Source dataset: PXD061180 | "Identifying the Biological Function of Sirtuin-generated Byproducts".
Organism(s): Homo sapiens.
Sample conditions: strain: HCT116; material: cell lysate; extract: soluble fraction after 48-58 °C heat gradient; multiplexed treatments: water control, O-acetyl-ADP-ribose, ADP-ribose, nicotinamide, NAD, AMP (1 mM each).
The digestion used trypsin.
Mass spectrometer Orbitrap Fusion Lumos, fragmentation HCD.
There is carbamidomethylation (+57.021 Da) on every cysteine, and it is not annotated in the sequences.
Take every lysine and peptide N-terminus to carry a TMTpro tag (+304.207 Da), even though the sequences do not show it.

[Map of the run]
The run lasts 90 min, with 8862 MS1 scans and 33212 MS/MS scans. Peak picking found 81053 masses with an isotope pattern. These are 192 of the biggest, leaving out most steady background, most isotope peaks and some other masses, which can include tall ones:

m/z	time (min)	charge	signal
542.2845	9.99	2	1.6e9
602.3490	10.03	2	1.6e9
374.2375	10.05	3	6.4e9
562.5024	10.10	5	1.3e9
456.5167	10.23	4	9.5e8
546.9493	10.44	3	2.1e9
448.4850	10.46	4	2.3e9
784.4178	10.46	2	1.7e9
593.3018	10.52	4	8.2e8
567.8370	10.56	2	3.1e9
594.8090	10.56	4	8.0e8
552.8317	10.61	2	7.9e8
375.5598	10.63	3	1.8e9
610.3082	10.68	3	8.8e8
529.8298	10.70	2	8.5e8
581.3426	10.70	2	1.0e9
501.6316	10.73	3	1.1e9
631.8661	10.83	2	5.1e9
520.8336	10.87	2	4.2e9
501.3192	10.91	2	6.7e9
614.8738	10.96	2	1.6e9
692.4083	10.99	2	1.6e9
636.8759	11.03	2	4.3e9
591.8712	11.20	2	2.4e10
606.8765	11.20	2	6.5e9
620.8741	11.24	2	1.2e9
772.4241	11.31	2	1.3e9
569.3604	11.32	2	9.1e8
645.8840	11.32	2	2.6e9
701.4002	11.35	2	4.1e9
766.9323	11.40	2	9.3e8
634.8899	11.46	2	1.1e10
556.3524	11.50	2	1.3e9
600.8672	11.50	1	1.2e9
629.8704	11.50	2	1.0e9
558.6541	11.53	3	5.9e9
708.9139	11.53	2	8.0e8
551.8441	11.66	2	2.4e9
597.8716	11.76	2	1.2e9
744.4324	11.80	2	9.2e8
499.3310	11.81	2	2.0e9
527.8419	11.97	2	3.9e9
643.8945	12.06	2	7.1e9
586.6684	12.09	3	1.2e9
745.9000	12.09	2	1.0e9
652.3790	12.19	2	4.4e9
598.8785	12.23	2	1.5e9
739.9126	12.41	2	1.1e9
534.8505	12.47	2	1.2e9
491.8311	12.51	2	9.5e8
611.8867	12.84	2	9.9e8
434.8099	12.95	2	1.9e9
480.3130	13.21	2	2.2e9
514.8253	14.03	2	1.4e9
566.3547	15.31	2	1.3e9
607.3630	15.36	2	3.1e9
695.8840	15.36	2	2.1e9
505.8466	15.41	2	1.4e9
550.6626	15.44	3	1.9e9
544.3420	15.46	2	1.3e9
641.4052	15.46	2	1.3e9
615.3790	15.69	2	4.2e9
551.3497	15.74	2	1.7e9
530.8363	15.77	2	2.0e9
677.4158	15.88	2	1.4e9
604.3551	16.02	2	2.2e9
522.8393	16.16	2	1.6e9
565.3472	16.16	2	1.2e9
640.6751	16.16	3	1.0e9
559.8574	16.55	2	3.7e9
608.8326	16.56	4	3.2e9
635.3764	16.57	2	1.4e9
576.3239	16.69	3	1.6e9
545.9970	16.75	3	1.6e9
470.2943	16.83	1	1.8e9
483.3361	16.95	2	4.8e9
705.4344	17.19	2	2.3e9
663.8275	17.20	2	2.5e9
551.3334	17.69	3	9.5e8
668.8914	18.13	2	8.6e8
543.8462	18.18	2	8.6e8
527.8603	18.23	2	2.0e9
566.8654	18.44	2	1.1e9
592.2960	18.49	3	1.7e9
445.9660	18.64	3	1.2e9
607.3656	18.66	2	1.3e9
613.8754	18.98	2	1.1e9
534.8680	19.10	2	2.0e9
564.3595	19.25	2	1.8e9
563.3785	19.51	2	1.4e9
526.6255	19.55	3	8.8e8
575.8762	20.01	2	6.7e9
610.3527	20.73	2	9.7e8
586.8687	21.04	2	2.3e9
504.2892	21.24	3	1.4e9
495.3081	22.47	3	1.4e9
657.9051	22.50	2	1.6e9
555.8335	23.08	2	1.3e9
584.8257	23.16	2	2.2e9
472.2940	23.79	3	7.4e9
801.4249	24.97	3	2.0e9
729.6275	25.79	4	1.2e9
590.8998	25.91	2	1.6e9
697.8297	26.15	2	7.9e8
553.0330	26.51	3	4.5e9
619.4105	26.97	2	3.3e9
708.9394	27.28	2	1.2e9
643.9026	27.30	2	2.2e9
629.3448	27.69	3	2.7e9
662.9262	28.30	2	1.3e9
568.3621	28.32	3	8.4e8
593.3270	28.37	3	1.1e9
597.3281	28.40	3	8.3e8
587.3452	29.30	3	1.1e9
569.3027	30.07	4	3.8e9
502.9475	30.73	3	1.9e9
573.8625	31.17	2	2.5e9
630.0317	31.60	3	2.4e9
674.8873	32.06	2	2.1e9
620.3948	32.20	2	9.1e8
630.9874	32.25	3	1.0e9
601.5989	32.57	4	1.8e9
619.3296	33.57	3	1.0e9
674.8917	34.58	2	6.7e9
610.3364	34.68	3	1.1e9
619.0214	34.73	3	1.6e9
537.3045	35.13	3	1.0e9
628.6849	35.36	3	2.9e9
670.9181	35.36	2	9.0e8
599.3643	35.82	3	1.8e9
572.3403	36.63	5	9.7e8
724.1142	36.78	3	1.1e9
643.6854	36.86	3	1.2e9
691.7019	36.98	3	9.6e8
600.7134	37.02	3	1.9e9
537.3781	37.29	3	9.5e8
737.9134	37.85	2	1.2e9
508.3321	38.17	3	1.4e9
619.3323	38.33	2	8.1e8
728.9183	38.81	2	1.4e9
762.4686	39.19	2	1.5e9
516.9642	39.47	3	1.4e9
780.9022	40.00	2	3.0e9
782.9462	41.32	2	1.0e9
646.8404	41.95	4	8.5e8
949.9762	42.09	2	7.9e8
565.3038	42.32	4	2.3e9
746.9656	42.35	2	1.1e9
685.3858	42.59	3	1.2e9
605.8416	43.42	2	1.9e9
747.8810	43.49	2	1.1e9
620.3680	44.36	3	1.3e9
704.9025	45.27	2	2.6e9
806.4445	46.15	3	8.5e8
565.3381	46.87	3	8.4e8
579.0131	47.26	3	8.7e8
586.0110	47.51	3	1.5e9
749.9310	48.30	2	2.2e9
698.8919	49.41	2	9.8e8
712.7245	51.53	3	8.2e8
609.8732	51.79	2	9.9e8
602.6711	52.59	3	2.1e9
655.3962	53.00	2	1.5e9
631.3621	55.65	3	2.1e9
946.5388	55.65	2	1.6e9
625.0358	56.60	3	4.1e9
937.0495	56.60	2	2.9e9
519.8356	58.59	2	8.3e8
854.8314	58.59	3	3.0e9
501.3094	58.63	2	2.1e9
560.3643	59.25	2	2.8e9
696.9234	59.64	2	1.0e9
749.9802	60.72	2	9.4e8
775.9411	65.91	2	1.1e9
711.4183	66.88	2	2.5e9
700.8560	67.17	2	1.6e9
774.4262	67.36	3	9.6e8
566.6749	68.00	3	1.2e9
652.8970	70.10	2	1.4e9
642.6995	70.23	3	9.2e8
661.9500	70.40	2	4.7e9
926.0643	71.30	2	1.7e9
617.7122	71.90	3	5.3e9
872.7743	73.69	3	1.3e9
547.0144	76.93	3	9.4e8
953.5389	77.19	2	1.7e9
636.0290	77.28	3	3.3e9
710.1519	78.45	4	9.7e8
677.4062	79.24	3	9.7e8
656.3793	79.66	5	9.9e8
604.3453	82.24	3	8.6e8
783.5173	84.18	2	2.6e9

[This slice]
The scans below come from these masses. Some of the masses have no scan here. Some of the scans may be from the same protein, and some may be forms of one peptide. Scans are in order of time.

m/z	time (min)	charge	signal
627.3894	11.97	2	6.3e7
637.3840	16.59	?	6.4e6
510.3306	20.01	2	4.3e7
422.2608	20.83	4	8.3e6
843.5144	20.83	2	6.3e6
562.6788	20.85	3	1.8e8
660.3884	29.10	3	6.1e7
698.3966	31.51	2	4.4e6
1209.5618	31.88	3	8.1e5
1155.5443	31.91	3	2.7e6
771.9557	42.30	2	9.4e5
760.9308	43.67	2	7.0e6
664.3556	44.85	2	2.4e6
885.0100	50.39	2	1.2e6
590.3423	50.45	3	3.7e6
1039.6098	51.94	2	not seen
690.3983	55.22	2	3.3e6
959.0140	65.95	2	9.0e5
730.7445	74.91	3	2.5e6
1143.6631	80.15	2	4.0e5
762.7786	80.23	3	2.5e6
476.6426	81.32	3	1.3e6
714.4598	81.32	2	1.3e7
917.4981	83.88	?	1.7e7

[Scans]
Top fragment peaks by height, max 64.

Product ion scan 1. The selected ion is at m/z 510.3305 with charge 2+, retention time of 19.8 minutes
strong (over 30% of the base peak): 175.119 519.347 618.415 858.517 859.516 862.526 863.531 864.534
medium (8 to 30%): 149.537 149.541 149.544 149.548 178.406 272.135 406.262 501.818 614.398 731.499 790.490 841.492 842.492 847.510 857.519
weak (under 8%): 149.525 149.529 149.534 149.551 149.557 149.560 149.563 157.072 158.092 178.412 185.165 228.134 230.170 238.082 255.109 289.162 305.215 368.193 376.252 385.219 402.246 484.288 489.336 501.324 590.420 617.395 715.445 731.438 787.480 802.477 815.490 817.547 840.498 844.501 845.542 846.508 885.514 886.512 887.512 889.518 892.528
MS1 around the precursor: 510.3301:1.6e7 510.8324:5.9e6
Best match: TLVLGGR [high]
Protein: tRNA (guanine(10)-N(2))-methyltransferase TRMT11 (TRMT11, Q7Z4G4) (or a close relative)
Fragment matches: 618.415 b3; 175.119 y1; 519.347 b2; 731.499 b4; 272.135 y3-NH3; 406.262 b1; 501.818 p-NH3++; 614.398 y6; 385.219 y4-NH3; 158.092 y1-NH3; 845.542 b6; 289.162 y3; 402.246 y4; 590.420 a3; 228.134 internal LGG; 484.288 y5-NH3; 305.215 whole tag; 817.547 a6

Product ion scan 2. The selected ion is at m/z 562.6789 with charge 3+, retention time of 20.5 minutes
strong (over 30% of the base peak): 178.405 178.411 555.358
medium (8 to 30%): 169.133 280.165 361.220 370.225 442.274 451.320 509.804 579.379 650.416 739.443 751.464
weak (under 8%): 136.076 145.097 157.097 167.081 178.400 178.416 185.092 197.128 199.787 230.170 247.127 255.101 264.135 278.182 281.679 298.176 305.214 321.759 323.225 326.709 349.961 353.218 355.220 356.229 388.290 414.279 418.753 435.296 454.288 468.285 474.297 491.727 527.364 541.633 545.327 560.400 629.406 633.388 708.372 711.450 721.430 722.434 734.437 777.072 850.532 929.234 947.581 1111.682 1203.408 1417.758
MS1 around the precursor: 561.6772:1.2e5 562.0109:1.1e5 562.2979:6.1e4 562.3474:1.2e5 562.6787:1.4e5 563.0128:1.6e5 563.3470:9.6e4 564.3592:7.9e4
Best match: HLPSPQLGTK [very high]
Protein: Pleckstrin homology domain-containing family A member 4 (PLEKHA4, Q9H4M7)
Fragment matches: 555.358 b2; 442.274 b1; 361.220 b4-H2O++; 451.320 y1; 370.225 b4++; 739.443 b4; 280.165 internal LPS-H2O; 305.214 whole tag; 298.176 internal LPS; 326.709 b3++; 850.532 y5; 711.450 a4; 721.430 b4-H2O; 474.297 y6++; 278.182 b2++; 418.753 b5++; 414.279 a1; 527.364 a2; 947.581 y6

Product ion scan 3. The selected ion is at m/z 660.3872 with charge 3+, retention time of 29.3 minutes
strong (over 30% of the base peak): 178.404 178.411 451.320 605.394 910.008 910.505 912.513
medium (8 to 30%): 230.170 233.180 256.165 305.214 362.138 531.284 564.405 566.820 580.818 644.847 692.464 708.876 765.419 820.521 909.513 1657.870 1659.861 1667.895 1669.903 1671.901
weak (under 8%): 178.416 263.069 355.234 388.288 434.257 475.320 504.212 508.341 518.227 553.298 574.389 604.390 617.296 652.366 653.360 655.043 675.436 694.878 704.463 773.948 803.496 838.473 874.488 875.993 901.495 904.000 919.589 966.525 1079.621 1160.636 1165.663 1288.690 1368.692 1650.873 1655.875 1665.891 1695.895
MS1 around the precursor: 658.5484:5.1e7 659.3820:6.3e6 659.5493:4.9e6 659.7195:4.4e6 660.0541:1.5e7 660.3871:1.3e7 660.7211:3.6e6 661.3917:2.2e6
Best match: no confident match

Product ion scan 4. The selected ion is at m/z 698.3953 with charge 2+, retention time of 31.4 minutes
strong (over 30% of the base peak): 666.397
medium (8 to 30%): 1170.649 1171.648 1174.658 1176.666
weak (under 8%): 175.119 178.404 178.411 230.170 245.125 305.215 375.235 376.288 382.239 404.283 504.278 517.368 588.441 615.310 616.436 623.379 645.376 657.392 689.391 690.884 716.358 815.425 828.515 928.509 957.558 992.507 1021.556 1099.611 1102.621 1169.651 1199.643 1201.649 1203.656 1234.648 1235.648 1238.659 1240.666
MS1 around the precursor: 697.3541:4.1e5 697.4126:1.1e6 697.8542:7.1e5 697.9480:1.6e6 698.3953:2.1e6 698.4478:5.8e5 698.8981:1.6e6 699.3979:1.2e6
Best match: VLVM(+15.99)EEISR [very high]
Protein: Isovaleryl-CoA dehydrogenase, mitochondrial (IVD, P26440)
Fragment matches: 666.397 p-CH4SO++; 404.283 b1; 928.509 y8-CH4SO; 588.441 a3; 616.436 b3; 517.368 b2; 175.119 y1; 957.558 b6-CH4SO; 375.235 y3; 504.278 y4; 376.288 a1; 245.125 y2-NH3; 305.215 whole tag; 1021.556 b6; 815.425 y7-CH4SO; 716.358 y6-CH4SO; 828.515 b5-CH4SO; 615.310 y5-H2O; 992.507 y8; 689.391 p-H2O++; 1203.656 b8-H2O

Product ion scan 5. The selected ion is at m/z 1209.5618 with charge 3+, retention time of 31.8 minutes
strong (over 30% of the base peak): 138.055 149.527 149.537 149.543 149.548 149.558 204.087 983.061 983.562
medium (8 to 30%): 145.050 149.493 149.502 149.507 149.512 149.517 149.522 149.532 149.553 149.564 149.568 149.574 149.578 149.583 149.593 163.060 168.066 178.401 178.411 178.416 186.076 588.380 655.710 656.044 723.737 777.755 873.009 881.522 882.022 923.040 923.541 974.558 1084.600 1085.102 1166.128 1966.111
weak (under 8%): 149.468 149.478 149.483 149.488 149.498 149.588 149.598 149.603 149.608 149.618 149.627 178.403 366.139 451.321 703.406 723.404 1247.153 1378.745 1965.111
Best match: EAIN(+1864.63)ITLDHK [high]
Protein: Procollagen-lysine,2-oxoglutarate 5-dioxygenase 2 (PLOD2, O00469)
Fragment matches: 983.562 Y1++ M+1; 983.061 Y1++; 204.087 ox HexNAc; 138.055 ox HexNAc fragment; 656.044 Y1+++ M+1; 882.022 Y0++ M+1; 1085.102 Y2++ M+1; 723.737 Y2+++ M+1; 588.380 y2; 168.066 ox HexNAc-2H2O; 655.710 Y1+++; 1084.600 Y2++; 881.522 Y0++; 186.076 ox HexNAc-H2O; 1966.111 Y1 M+1; 451.321 y1; 703.406 y3; 366.139 ox HexHexNAc; 1965.111 Y1; 723.404 Y2+++

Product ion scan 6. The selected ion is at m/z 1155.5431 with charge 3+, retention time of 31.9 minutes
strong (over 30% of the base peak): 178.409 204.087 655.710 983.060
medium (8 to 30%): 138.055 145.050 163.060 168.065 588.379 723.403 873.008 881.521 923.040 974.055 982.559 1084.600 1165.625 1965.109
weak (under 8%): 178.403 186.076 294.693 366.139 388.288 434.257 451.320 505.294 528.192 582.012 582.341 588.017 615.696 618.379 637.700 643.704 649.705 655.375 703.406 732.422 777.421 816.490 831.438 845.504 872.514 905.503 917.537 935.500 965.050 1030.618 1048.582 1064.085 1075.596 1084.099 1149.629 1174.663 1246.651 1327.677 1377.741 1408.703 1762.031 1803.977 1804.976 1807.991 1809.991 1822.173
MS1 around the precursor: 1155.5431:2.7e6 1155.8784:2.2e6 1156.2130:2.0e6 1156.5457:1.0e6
Best match: EAIN(+1702.58)ITLDHK [high]
Protein: Procollagen-lysine,2-oxoglutarate 5-dioxygenase 2 (PLOD2, O00469)
Fragment matches: 983.060 Y1++; 204.087 ox HexNAc; 655.710 Y1+++; 138.055 ox HexNAc fragment; 881.521 Y0++; 1084.600 Y2++; 1165.625 Y3++; 588.379 y2; 1965.109 Y1; 723.403 Y2+++; 168.065 ox HexNAc-2H2O; 186.076 ox HexNAc-H2O; 703.406 y3; 366.139 ox HexHexNAc; 917.537 y5; 777.421 Y3+++; 588.017 Y0+++; 451.320 y1; 1246.651 Y4++; 618.379 b3; 434.257 b1; 294.693 y2++; 816.490 y4; 505.294 b2; 845.504 b5; 1762.031 Y0; 1174.663 b8; 1327.677 Y5++; 831.438 Y4+++; 528.192 ox Hex2HexNAc; 1030.618 y6; 732.422 b4

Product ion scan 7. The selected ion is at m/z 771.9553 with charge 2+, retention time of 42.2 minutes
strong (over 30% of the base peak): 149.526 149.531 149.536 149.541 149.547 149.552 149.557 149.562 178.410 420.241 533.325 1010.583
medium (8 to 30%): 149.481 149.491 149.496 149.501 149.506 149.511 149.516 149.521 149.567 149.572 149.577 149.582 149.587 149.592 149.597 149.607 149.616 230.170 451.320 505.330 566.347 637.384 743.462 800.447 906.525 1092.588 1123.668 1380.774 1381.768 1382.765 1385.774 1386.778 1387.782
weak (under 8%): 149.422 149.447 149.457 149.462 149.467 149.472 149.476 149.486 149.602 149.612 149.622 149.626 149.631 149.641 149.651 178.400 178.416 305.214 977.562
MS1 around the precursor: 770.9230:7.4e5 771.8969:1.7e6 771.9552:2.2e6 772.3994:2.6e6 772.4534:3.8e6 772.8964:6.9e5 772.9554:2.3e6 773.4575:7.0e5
Best match: DIPIYADK [very high]
Protein: Inorganic pyrophosphatase (PPA1, Q15181)
Fragment matches: 420.241 b1; 1010.583 y6; 533.325 b2; 451.320 y1; 800.447 y4; 1123.668 y7; 743.462 b4; 637.384 y3; 1092.588 b7; 505.330 a2; 566.347 y2; 906.525 b5; 305.214 whole tag; 977.562 b6

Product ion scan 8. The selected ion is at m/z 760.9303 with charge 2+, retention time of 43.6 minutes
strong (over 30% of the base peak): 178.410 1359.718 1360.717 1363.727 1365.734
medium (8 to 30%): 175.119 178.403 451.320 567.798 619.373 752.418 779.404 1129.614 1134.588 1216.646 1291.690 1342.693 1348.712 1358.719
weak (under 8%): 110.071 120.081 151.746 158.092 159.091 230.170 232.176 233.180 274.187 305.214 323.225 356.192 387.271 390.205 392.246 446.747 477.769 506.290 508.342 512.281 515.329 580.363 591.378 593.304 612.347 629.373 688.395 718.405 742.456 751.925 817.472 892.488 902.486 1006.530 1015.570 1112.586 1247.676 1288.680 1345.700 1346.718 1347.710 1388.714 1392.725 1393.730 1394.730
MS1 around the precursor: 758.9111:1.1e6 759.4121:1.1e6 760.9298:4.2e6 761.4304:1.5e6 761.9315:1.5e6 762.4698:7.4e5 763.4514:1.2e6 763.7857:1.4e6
Best match: SNLCINQLVR [very high]
Protein: Isovaleryl-CoA dehydrogenase, mitochondrial (IVD, P26440)
Fragment matches: 175.119 y1; 779.404 b4; 752.418 p-NH3++; 619.373 b3; 1129.614 y9; 1134.588 b7; 892.488 b5; 305.214 whole tag; 902.486 y7; 1015.570 y8; 1006.530 b6; 506.290 b2; 392.246 b1; 751.925 p-H2O++; 1247.676 b8; 612.347 y5-NH3; 629.373 y5; 742.456 y6; 591.378 a3; 515.329 y4; 387.271 y3; 1112.586 y9-NH3; 274.187 y2; 356.192 internal INQ; 158.092 y1-NH3

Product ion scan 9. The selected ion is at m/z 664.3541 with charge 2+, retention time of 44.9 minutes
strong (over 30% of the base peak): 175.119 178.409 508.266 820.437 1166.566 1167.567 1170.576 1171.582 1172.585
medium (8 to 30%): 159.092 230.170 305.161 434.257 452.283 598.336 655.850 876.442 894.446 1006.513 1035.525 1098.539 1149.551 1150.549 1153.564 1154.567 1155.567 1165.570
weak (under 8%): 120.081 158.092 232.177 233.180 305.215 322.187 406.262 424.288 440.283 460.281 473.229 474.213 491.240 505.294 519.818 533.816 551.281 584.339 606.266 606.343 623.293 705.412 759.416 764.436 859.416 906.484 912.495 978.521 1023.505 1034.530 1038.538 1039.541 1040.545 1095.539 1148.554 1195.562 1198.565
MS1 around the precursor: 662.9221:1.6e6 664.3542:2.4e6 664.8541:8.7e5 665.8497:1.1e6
Best match: EATVDWFR [very high]
Protein: Inorganic pyrophosphatase (PPA1, Q15181)
Fragment matches: 508.266 y3; 820.437 b5; 175.119 y1; 894.446 y7; 159.092 immonium W; 434.257 b1; 876.442 y7-H2O; 305.161 y2-NH3; 1006.513 b6; 606.343 b3; 505.294 b2; 305.215 whole tag; 120.081 immonium F; 705.412 b4; 491.240 y3-NH3; 623.293 y4; 158.092 y1-NH3; 322.187 y2; 978.521 a6; 606.266 y4-NH3; 406.262 a1

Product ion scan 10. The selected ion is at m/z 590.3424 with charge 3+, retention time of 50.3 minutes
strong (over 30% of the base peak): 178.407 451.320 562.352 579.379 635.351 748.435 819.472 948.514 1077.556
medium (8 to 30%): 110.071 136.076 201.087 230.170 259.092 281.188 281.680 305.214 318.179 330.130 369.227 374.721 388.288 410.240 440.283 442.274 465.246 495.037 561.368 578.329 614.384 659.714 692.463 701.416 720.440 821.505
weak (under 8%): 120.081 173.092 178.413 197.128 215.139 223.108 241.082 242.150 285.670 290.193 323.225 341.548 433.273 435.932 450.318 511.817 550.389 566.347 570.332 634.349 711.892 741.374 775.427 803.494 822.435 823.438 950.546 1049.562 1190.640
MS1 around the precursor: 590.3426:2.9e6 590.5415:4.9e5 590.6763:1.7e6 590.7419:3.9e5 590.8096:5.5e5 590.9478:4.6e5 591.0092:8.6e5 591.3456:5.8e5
Best match: CLGLAEEIQK [very high]
Protein: Biliverdin reductase A (BLVRA, P53004)
Fragment matches: 451.320 y1; 635.351 b3; 748.435 b4; 579.379 y2; 1077.556 b7; 819.472 b5; 562.352 y2-NH3; 948.514 b6; 692.463 y3; 201.087 internal AE; 465.246 b1; 305.214 whole tag; 259.092 internal EE; 578.329 b2; 720.440 a4; 281.680 y2-NH3++; 561.368 y2-H2O; 330.130 internal AEE; 821.505 y4; 241.082 internal EE-H2O; 173.092 internal AE-CO; 290.193 y2++; 1049.562 a7; 950.546 y5; 242.150 internal IQ; 803.494 y4-H2O; 1190.640 b8

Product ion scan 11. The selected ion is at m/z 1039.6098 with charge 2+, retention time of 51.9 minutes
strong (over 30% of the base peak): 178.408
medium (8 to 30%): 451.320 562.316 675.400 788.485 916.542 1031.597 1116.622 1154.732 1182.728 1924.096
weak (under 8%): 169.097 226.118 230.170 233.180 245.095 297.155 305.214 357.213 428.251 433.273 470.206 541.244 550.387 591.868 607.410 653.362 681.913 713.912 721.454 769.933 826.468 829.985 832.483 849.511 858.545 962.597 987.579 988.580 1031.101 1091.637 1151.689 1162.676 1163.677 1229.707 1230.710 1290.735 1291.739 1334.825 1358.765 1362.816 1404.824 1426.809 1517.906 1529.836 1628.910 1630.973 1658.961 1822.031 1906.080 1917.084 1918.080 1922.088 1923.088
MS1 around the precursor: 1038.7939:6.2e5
Best match: QELIQAEIQNGVK [very high]
Protein: Aminoacyl tRNA synthase complex-interacting multifunctional protein 1 (AIMP1, Q12904)
Fragment matches: 451.320 y1; 675.400 b3; 562.316 b2; 1116.622 b7; 788.485 b4; 916.542 b5; 433.273 b1; 607.410 y3; 721.454 y4; 1230.710 b8 M+1; 1229.707 b8; 962.597 y6; 305.214 whole tag; 1091.637 y7; 988.580 b6 M+1; 987.579 b6; 1162.676 y8; 1628.910 y12-NH3; 1031.101 p-NH3++; 849.511 y5; 1290.735 y9; 832.483 y5-NH3; 550.387 y2

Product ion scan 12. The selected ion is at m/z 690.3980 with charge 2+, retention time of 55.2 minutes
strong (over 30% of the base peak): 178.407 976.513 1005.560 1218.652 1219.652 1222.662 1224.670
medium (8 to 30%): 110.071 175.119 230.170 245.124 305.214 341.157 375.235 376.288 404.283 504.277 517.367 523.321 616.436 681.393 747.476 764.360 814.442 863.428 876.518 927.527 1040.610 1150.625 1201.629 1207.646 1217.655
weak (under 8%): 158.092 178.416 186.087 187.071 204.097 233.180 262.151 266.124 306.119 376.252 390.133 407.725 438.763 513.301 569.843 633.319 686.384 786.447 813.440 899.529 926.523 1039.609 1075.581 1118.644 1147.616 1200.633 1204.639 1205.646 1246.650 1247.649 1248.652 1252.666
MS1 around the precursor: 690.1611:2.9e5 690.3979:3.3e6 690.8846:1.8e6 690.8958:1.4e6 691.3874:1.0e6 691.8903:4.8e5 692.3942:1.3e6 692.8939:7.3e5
Against scan 4, this peptide measures about 15.99 Da lighter. Shared peaks include scan 4's b1, b2, b3, y1, y3 and y4. Shifted by that mass: scan 4's b6 to 1005.560, y8 to 976.513.
Best match: VLVMEEISR [very high]
Protein: Isovaleryl-CoA dehydrogenase, mitochondrial (IVD, P26440)
Fragment matches: 976.513 y8; 1005.560 b6; 616.436 b3; 404.283 b1; 175.119 y1; 504.277 y4; 375.235 y3; 876.518 b5; 517.367 b2; 681.393 p-H2O++; 747.476 b4; 863.428 y7; 245.124 y2-NH3; 376.288 a1; 764.360 y6; 305.214 whole tag; 390.133 internal MEE; 1118.644 b7; 158.092 y1-NH3; 262.151 y2; 633.319 y5

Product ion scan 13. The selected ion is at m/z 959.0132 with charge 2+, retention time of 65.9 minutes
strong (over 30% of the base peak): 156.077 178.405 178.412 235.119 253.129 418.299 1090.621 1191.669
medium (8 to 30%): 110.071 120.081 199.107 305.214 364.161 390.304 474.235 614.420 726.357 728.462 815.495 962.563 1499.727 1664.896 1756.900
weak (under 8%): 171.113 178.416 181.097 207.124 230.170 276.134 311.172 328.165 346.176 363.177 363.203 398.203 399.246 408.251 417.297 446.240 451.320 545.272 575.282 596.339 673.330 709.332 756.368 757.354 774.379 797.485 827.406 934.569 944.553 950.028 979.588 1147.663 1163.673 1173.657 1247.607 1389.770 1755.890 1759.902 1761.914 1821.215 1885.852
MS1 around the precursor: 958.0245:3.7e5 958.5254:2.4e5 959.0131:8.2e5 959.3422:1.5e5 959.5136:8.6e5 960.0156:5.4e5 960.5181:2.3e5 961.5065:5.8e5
Best match: LPVNSFQTPTFQPH [very high]
Protein: Rho GTPase-activating protein 35 (ARHGAP35, Q9NRY4)
Fragment matches: 418.299 b1; 253.129 y2; 235.119 y2-H2O; 1191.669 b8; 156.077 y1; 1090.621 b7; 390.304 a1; 962.563 b6; 1499.727 y13; 726.357 y6; 305.214 whole tag; 815.495 b5; 364.161 y3-NH3; 614.420 b3; 474.235 internal FQTP; 728.462 b4; 120.081 immonium F; 110.071 immonium H; 1664.896 b12; 199.107 internal TP; 673.330 internal PVNSFQ; 944.553 b6-H2O; 934.569 a6; 1173.657 b8-H2O; 328.165 internal PTF-H2O; 276.134 internal FQ; 181.097 internal TP-H2O; 797.485 b5-H2O; 827.406 y7; 363.177 y3-H2O; 311.172 internal PVN; 1163.673 a8; 1389.770 b10; 346.176 internal PTF; 398.203 internal PVNS; 171.113 internal TP-CO; 709.332 y6-NH3; 545.272 internal PVNSF

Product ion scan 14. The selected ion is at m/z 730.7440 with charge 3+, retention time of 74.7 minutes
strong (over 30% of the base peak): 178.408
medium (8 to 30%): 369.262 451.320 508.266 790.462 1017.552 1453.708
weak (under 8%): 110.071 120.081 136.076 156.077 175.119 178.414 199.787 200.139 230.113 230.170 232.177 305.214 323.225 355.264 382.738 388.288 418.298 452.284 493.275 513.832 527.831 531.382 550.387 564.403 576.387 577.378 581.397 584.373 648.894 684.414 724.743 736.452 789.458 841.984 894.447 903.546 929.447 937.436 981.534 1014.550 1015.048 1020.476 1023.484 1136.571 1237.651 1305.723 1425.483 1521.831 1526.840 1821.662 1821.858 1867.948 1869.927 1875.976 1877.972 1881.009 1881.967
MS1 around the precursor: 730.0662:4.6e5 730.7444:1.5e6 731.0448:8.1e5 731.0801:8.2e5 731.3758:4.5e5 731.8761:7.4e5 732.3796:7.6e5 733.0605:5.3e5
Relative to scan 9, this peptide measures about 862.52 Da heavier. Shared peaks include scan 9's y1, y3 and y7.
Best match: KPGYLEATVDWFR [very high]
Protein: Inorganic pyrophosphatase (PPA1, Q15181)
Fragment matches: 1453.708 y12; 508.266 y3; 369.262 b1++; 841.984 b10++; 305.214 whole tag; 175.119 y1; 120.081 immonium F; 648.894 b6++; 894.447 y7; 584.373 b5++; 1136.571 y9; 136.076 immonium Y; 527.831 b4++; 1023.484 y8; 724.743 p-H2O+++; 684.414 b7++

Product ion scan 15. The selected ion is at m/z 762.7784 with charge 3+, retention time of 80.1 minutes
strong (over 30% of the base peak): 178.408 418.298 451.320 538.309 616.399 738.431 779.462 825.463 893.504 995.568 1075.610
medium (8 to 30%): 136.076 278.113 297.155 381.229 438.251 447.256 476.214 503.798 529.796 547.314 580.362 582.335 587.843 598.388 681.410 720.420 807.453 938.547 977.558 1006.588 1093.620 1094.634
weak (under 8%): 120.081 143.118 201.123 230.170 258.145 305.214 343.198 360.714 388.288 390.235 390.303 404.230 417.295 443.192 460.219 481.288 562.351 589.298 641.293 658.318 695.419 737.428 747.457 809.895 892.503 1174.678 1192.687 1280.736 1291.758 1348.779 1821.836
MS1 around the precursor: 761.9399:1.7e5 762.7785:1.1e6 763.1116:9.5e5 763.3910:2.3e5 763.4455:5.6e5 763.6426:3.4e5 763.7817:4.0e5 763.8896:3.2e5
Best match: IPTYNISVVGLSGTEK [very high]
Protein: Rho GTPase-activating protein 35 (ARHGAP35, Q9NRY4)
Fragment matches: 893.504 b5; 418.298 b1; 738.431 y4; 825.463 y5; 451.320 y1; 779.462 b4; 995.568 y7; 616.399 b3; 1075.610 b7-H2O; 580.362 y2; 681.410 y3; 1094.634 y8; 136.076 immonium Y; 1093.620 b7; 1006.588 b6; 807.453 y5-H2O; 278.113 internal YN; 598.388 b3-H2O; 977.558 y7-H2O; 476.214 internal PTYN; 938.547 y6; 720.420 y4-H2O; 305.214 whole tag; 1192.687 b8; 1174.678 b8-H2O; 390.303 a1; 1348.779 b10; 1291.758 b9; 201.123 internal IS; 258.145 internal GLS; 404.230 y5-H2O++; 589.298 internal PTYNI; 1280.736 y10; 562.351 y2-H2O; 343.198 internal SVVG; 360.714 y4-H2O++

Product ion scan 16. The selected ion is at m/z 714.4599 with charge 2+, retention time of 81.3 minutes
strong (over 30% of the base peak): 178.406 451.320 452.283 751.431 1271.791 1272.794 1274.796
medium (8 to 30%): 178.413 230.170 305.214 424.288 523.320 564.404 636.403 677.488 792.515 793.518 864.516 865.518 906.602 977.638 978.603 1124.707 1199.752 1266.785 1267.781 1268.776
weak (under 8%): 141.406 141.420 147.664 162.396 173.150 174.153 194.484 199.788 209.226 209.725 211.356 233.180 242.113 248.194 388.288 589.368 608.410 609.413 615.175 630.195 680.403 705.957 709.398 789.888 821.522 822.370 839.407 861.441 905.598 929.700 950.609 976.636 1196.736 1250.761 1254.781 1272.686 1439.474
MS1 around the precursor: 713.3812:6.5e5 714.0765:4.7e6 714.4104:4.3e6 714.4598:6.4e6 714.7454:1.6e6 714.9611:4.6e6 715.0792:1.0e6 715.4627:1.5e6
Best match: FAIDIIK [very high]
Protein: Inorganic pyrophosphatase (PPA1, Q15181)
Fragment matches: 451.320 y1; 751.431 b4; 452.283 b1; 523.320 b2; 677.488 y3; 564.404 y2; 864.516 b5; 636.403 b3; 792.515 y4; 305.214 whole tag; 424.288 a1; 976.636 y6; 905.598 y5; 608.410 a3

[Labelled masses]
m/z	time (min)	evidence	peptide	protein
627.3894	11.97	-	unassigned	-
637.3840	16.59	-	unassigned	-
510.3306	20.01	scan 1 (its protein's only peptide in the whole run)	TLVLGGR	TRMT11 (or a close relative) (rests on one peptide)
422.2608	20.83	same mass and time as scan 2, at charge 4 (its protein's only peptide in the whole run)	HLPSPQLGTK	PLEKHA4 (rests on one peptide)
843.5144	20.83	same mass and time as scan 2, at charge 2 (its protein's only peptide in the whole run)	HLPSPQLGTK	PLEKHA4 (rests on one peptide)
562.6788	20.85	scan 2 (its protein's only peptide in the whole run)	HLPSPQLGTK	PLEKHA4 (rests on one peptide)
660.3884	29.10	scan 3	unassigned	-
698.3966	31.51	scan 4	VLVM(+15.99)EEISR	IVD
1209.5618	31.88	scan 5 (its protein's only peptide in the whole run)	EAIN(+1864.63)ITLDHK	PLOD2 (rests on one peptide)
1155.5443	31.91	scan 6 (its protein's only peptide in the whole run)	EAIN(+1702.58)ITLDHK	PLOD2 (rests on one peptide)
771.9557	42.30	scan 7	DIPIYADK	PPA1
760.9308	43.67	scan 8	SNLCINQLVR	IVD
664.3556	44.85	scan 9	EATVDWFR	PPA1
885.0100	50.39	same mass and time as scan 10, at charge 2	CLGLAEEIQK	BLVRA
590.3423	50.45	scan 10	CLGLAEEIQK	BLVRA
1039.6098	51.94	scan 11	QELIQAEIQNGVK	AIMP1
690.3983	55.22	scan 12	VLVMEEISR	IVD
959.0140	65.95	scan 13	LPVNSFQTPTFQPH	ARHGAP35
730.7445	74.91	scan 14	KPGYLEATVDWFR	PPA1
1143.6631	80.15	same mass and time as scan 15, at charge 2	IPTYNISVVGLSGTEK	ARHGAP35
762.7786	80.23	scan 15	IPTYNISVVGLSGTEK	ARHGAP35
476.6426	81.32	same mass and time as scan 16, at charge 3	FAIDIIK	PPA1
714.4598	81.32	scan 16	FAIDIIK	PPA1
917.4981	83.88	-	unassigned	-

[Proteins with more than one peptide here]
- Scans 4, 8 and 12: 2 peptides of Isovaleryl-CoA dehydrogenase, mitochondrial (IVD, P26440). These scans cover residues 112-120 and 133-142 of its 426 residues.
- Scans 7, 9, 14 and 16: 4 peptides of Inorganic pyrophosphatase (PPA1, Q15181). These scans cover residues 34-41, 179-191 and 215-221 of its 289 residues.
- Scans 13 and 15: 2 peptides of Rho GTPase-activating protein 35 (ARHGAP35, Q9NRY4). These scans cover residues 11-26 and 646-659 of its 1499 residues.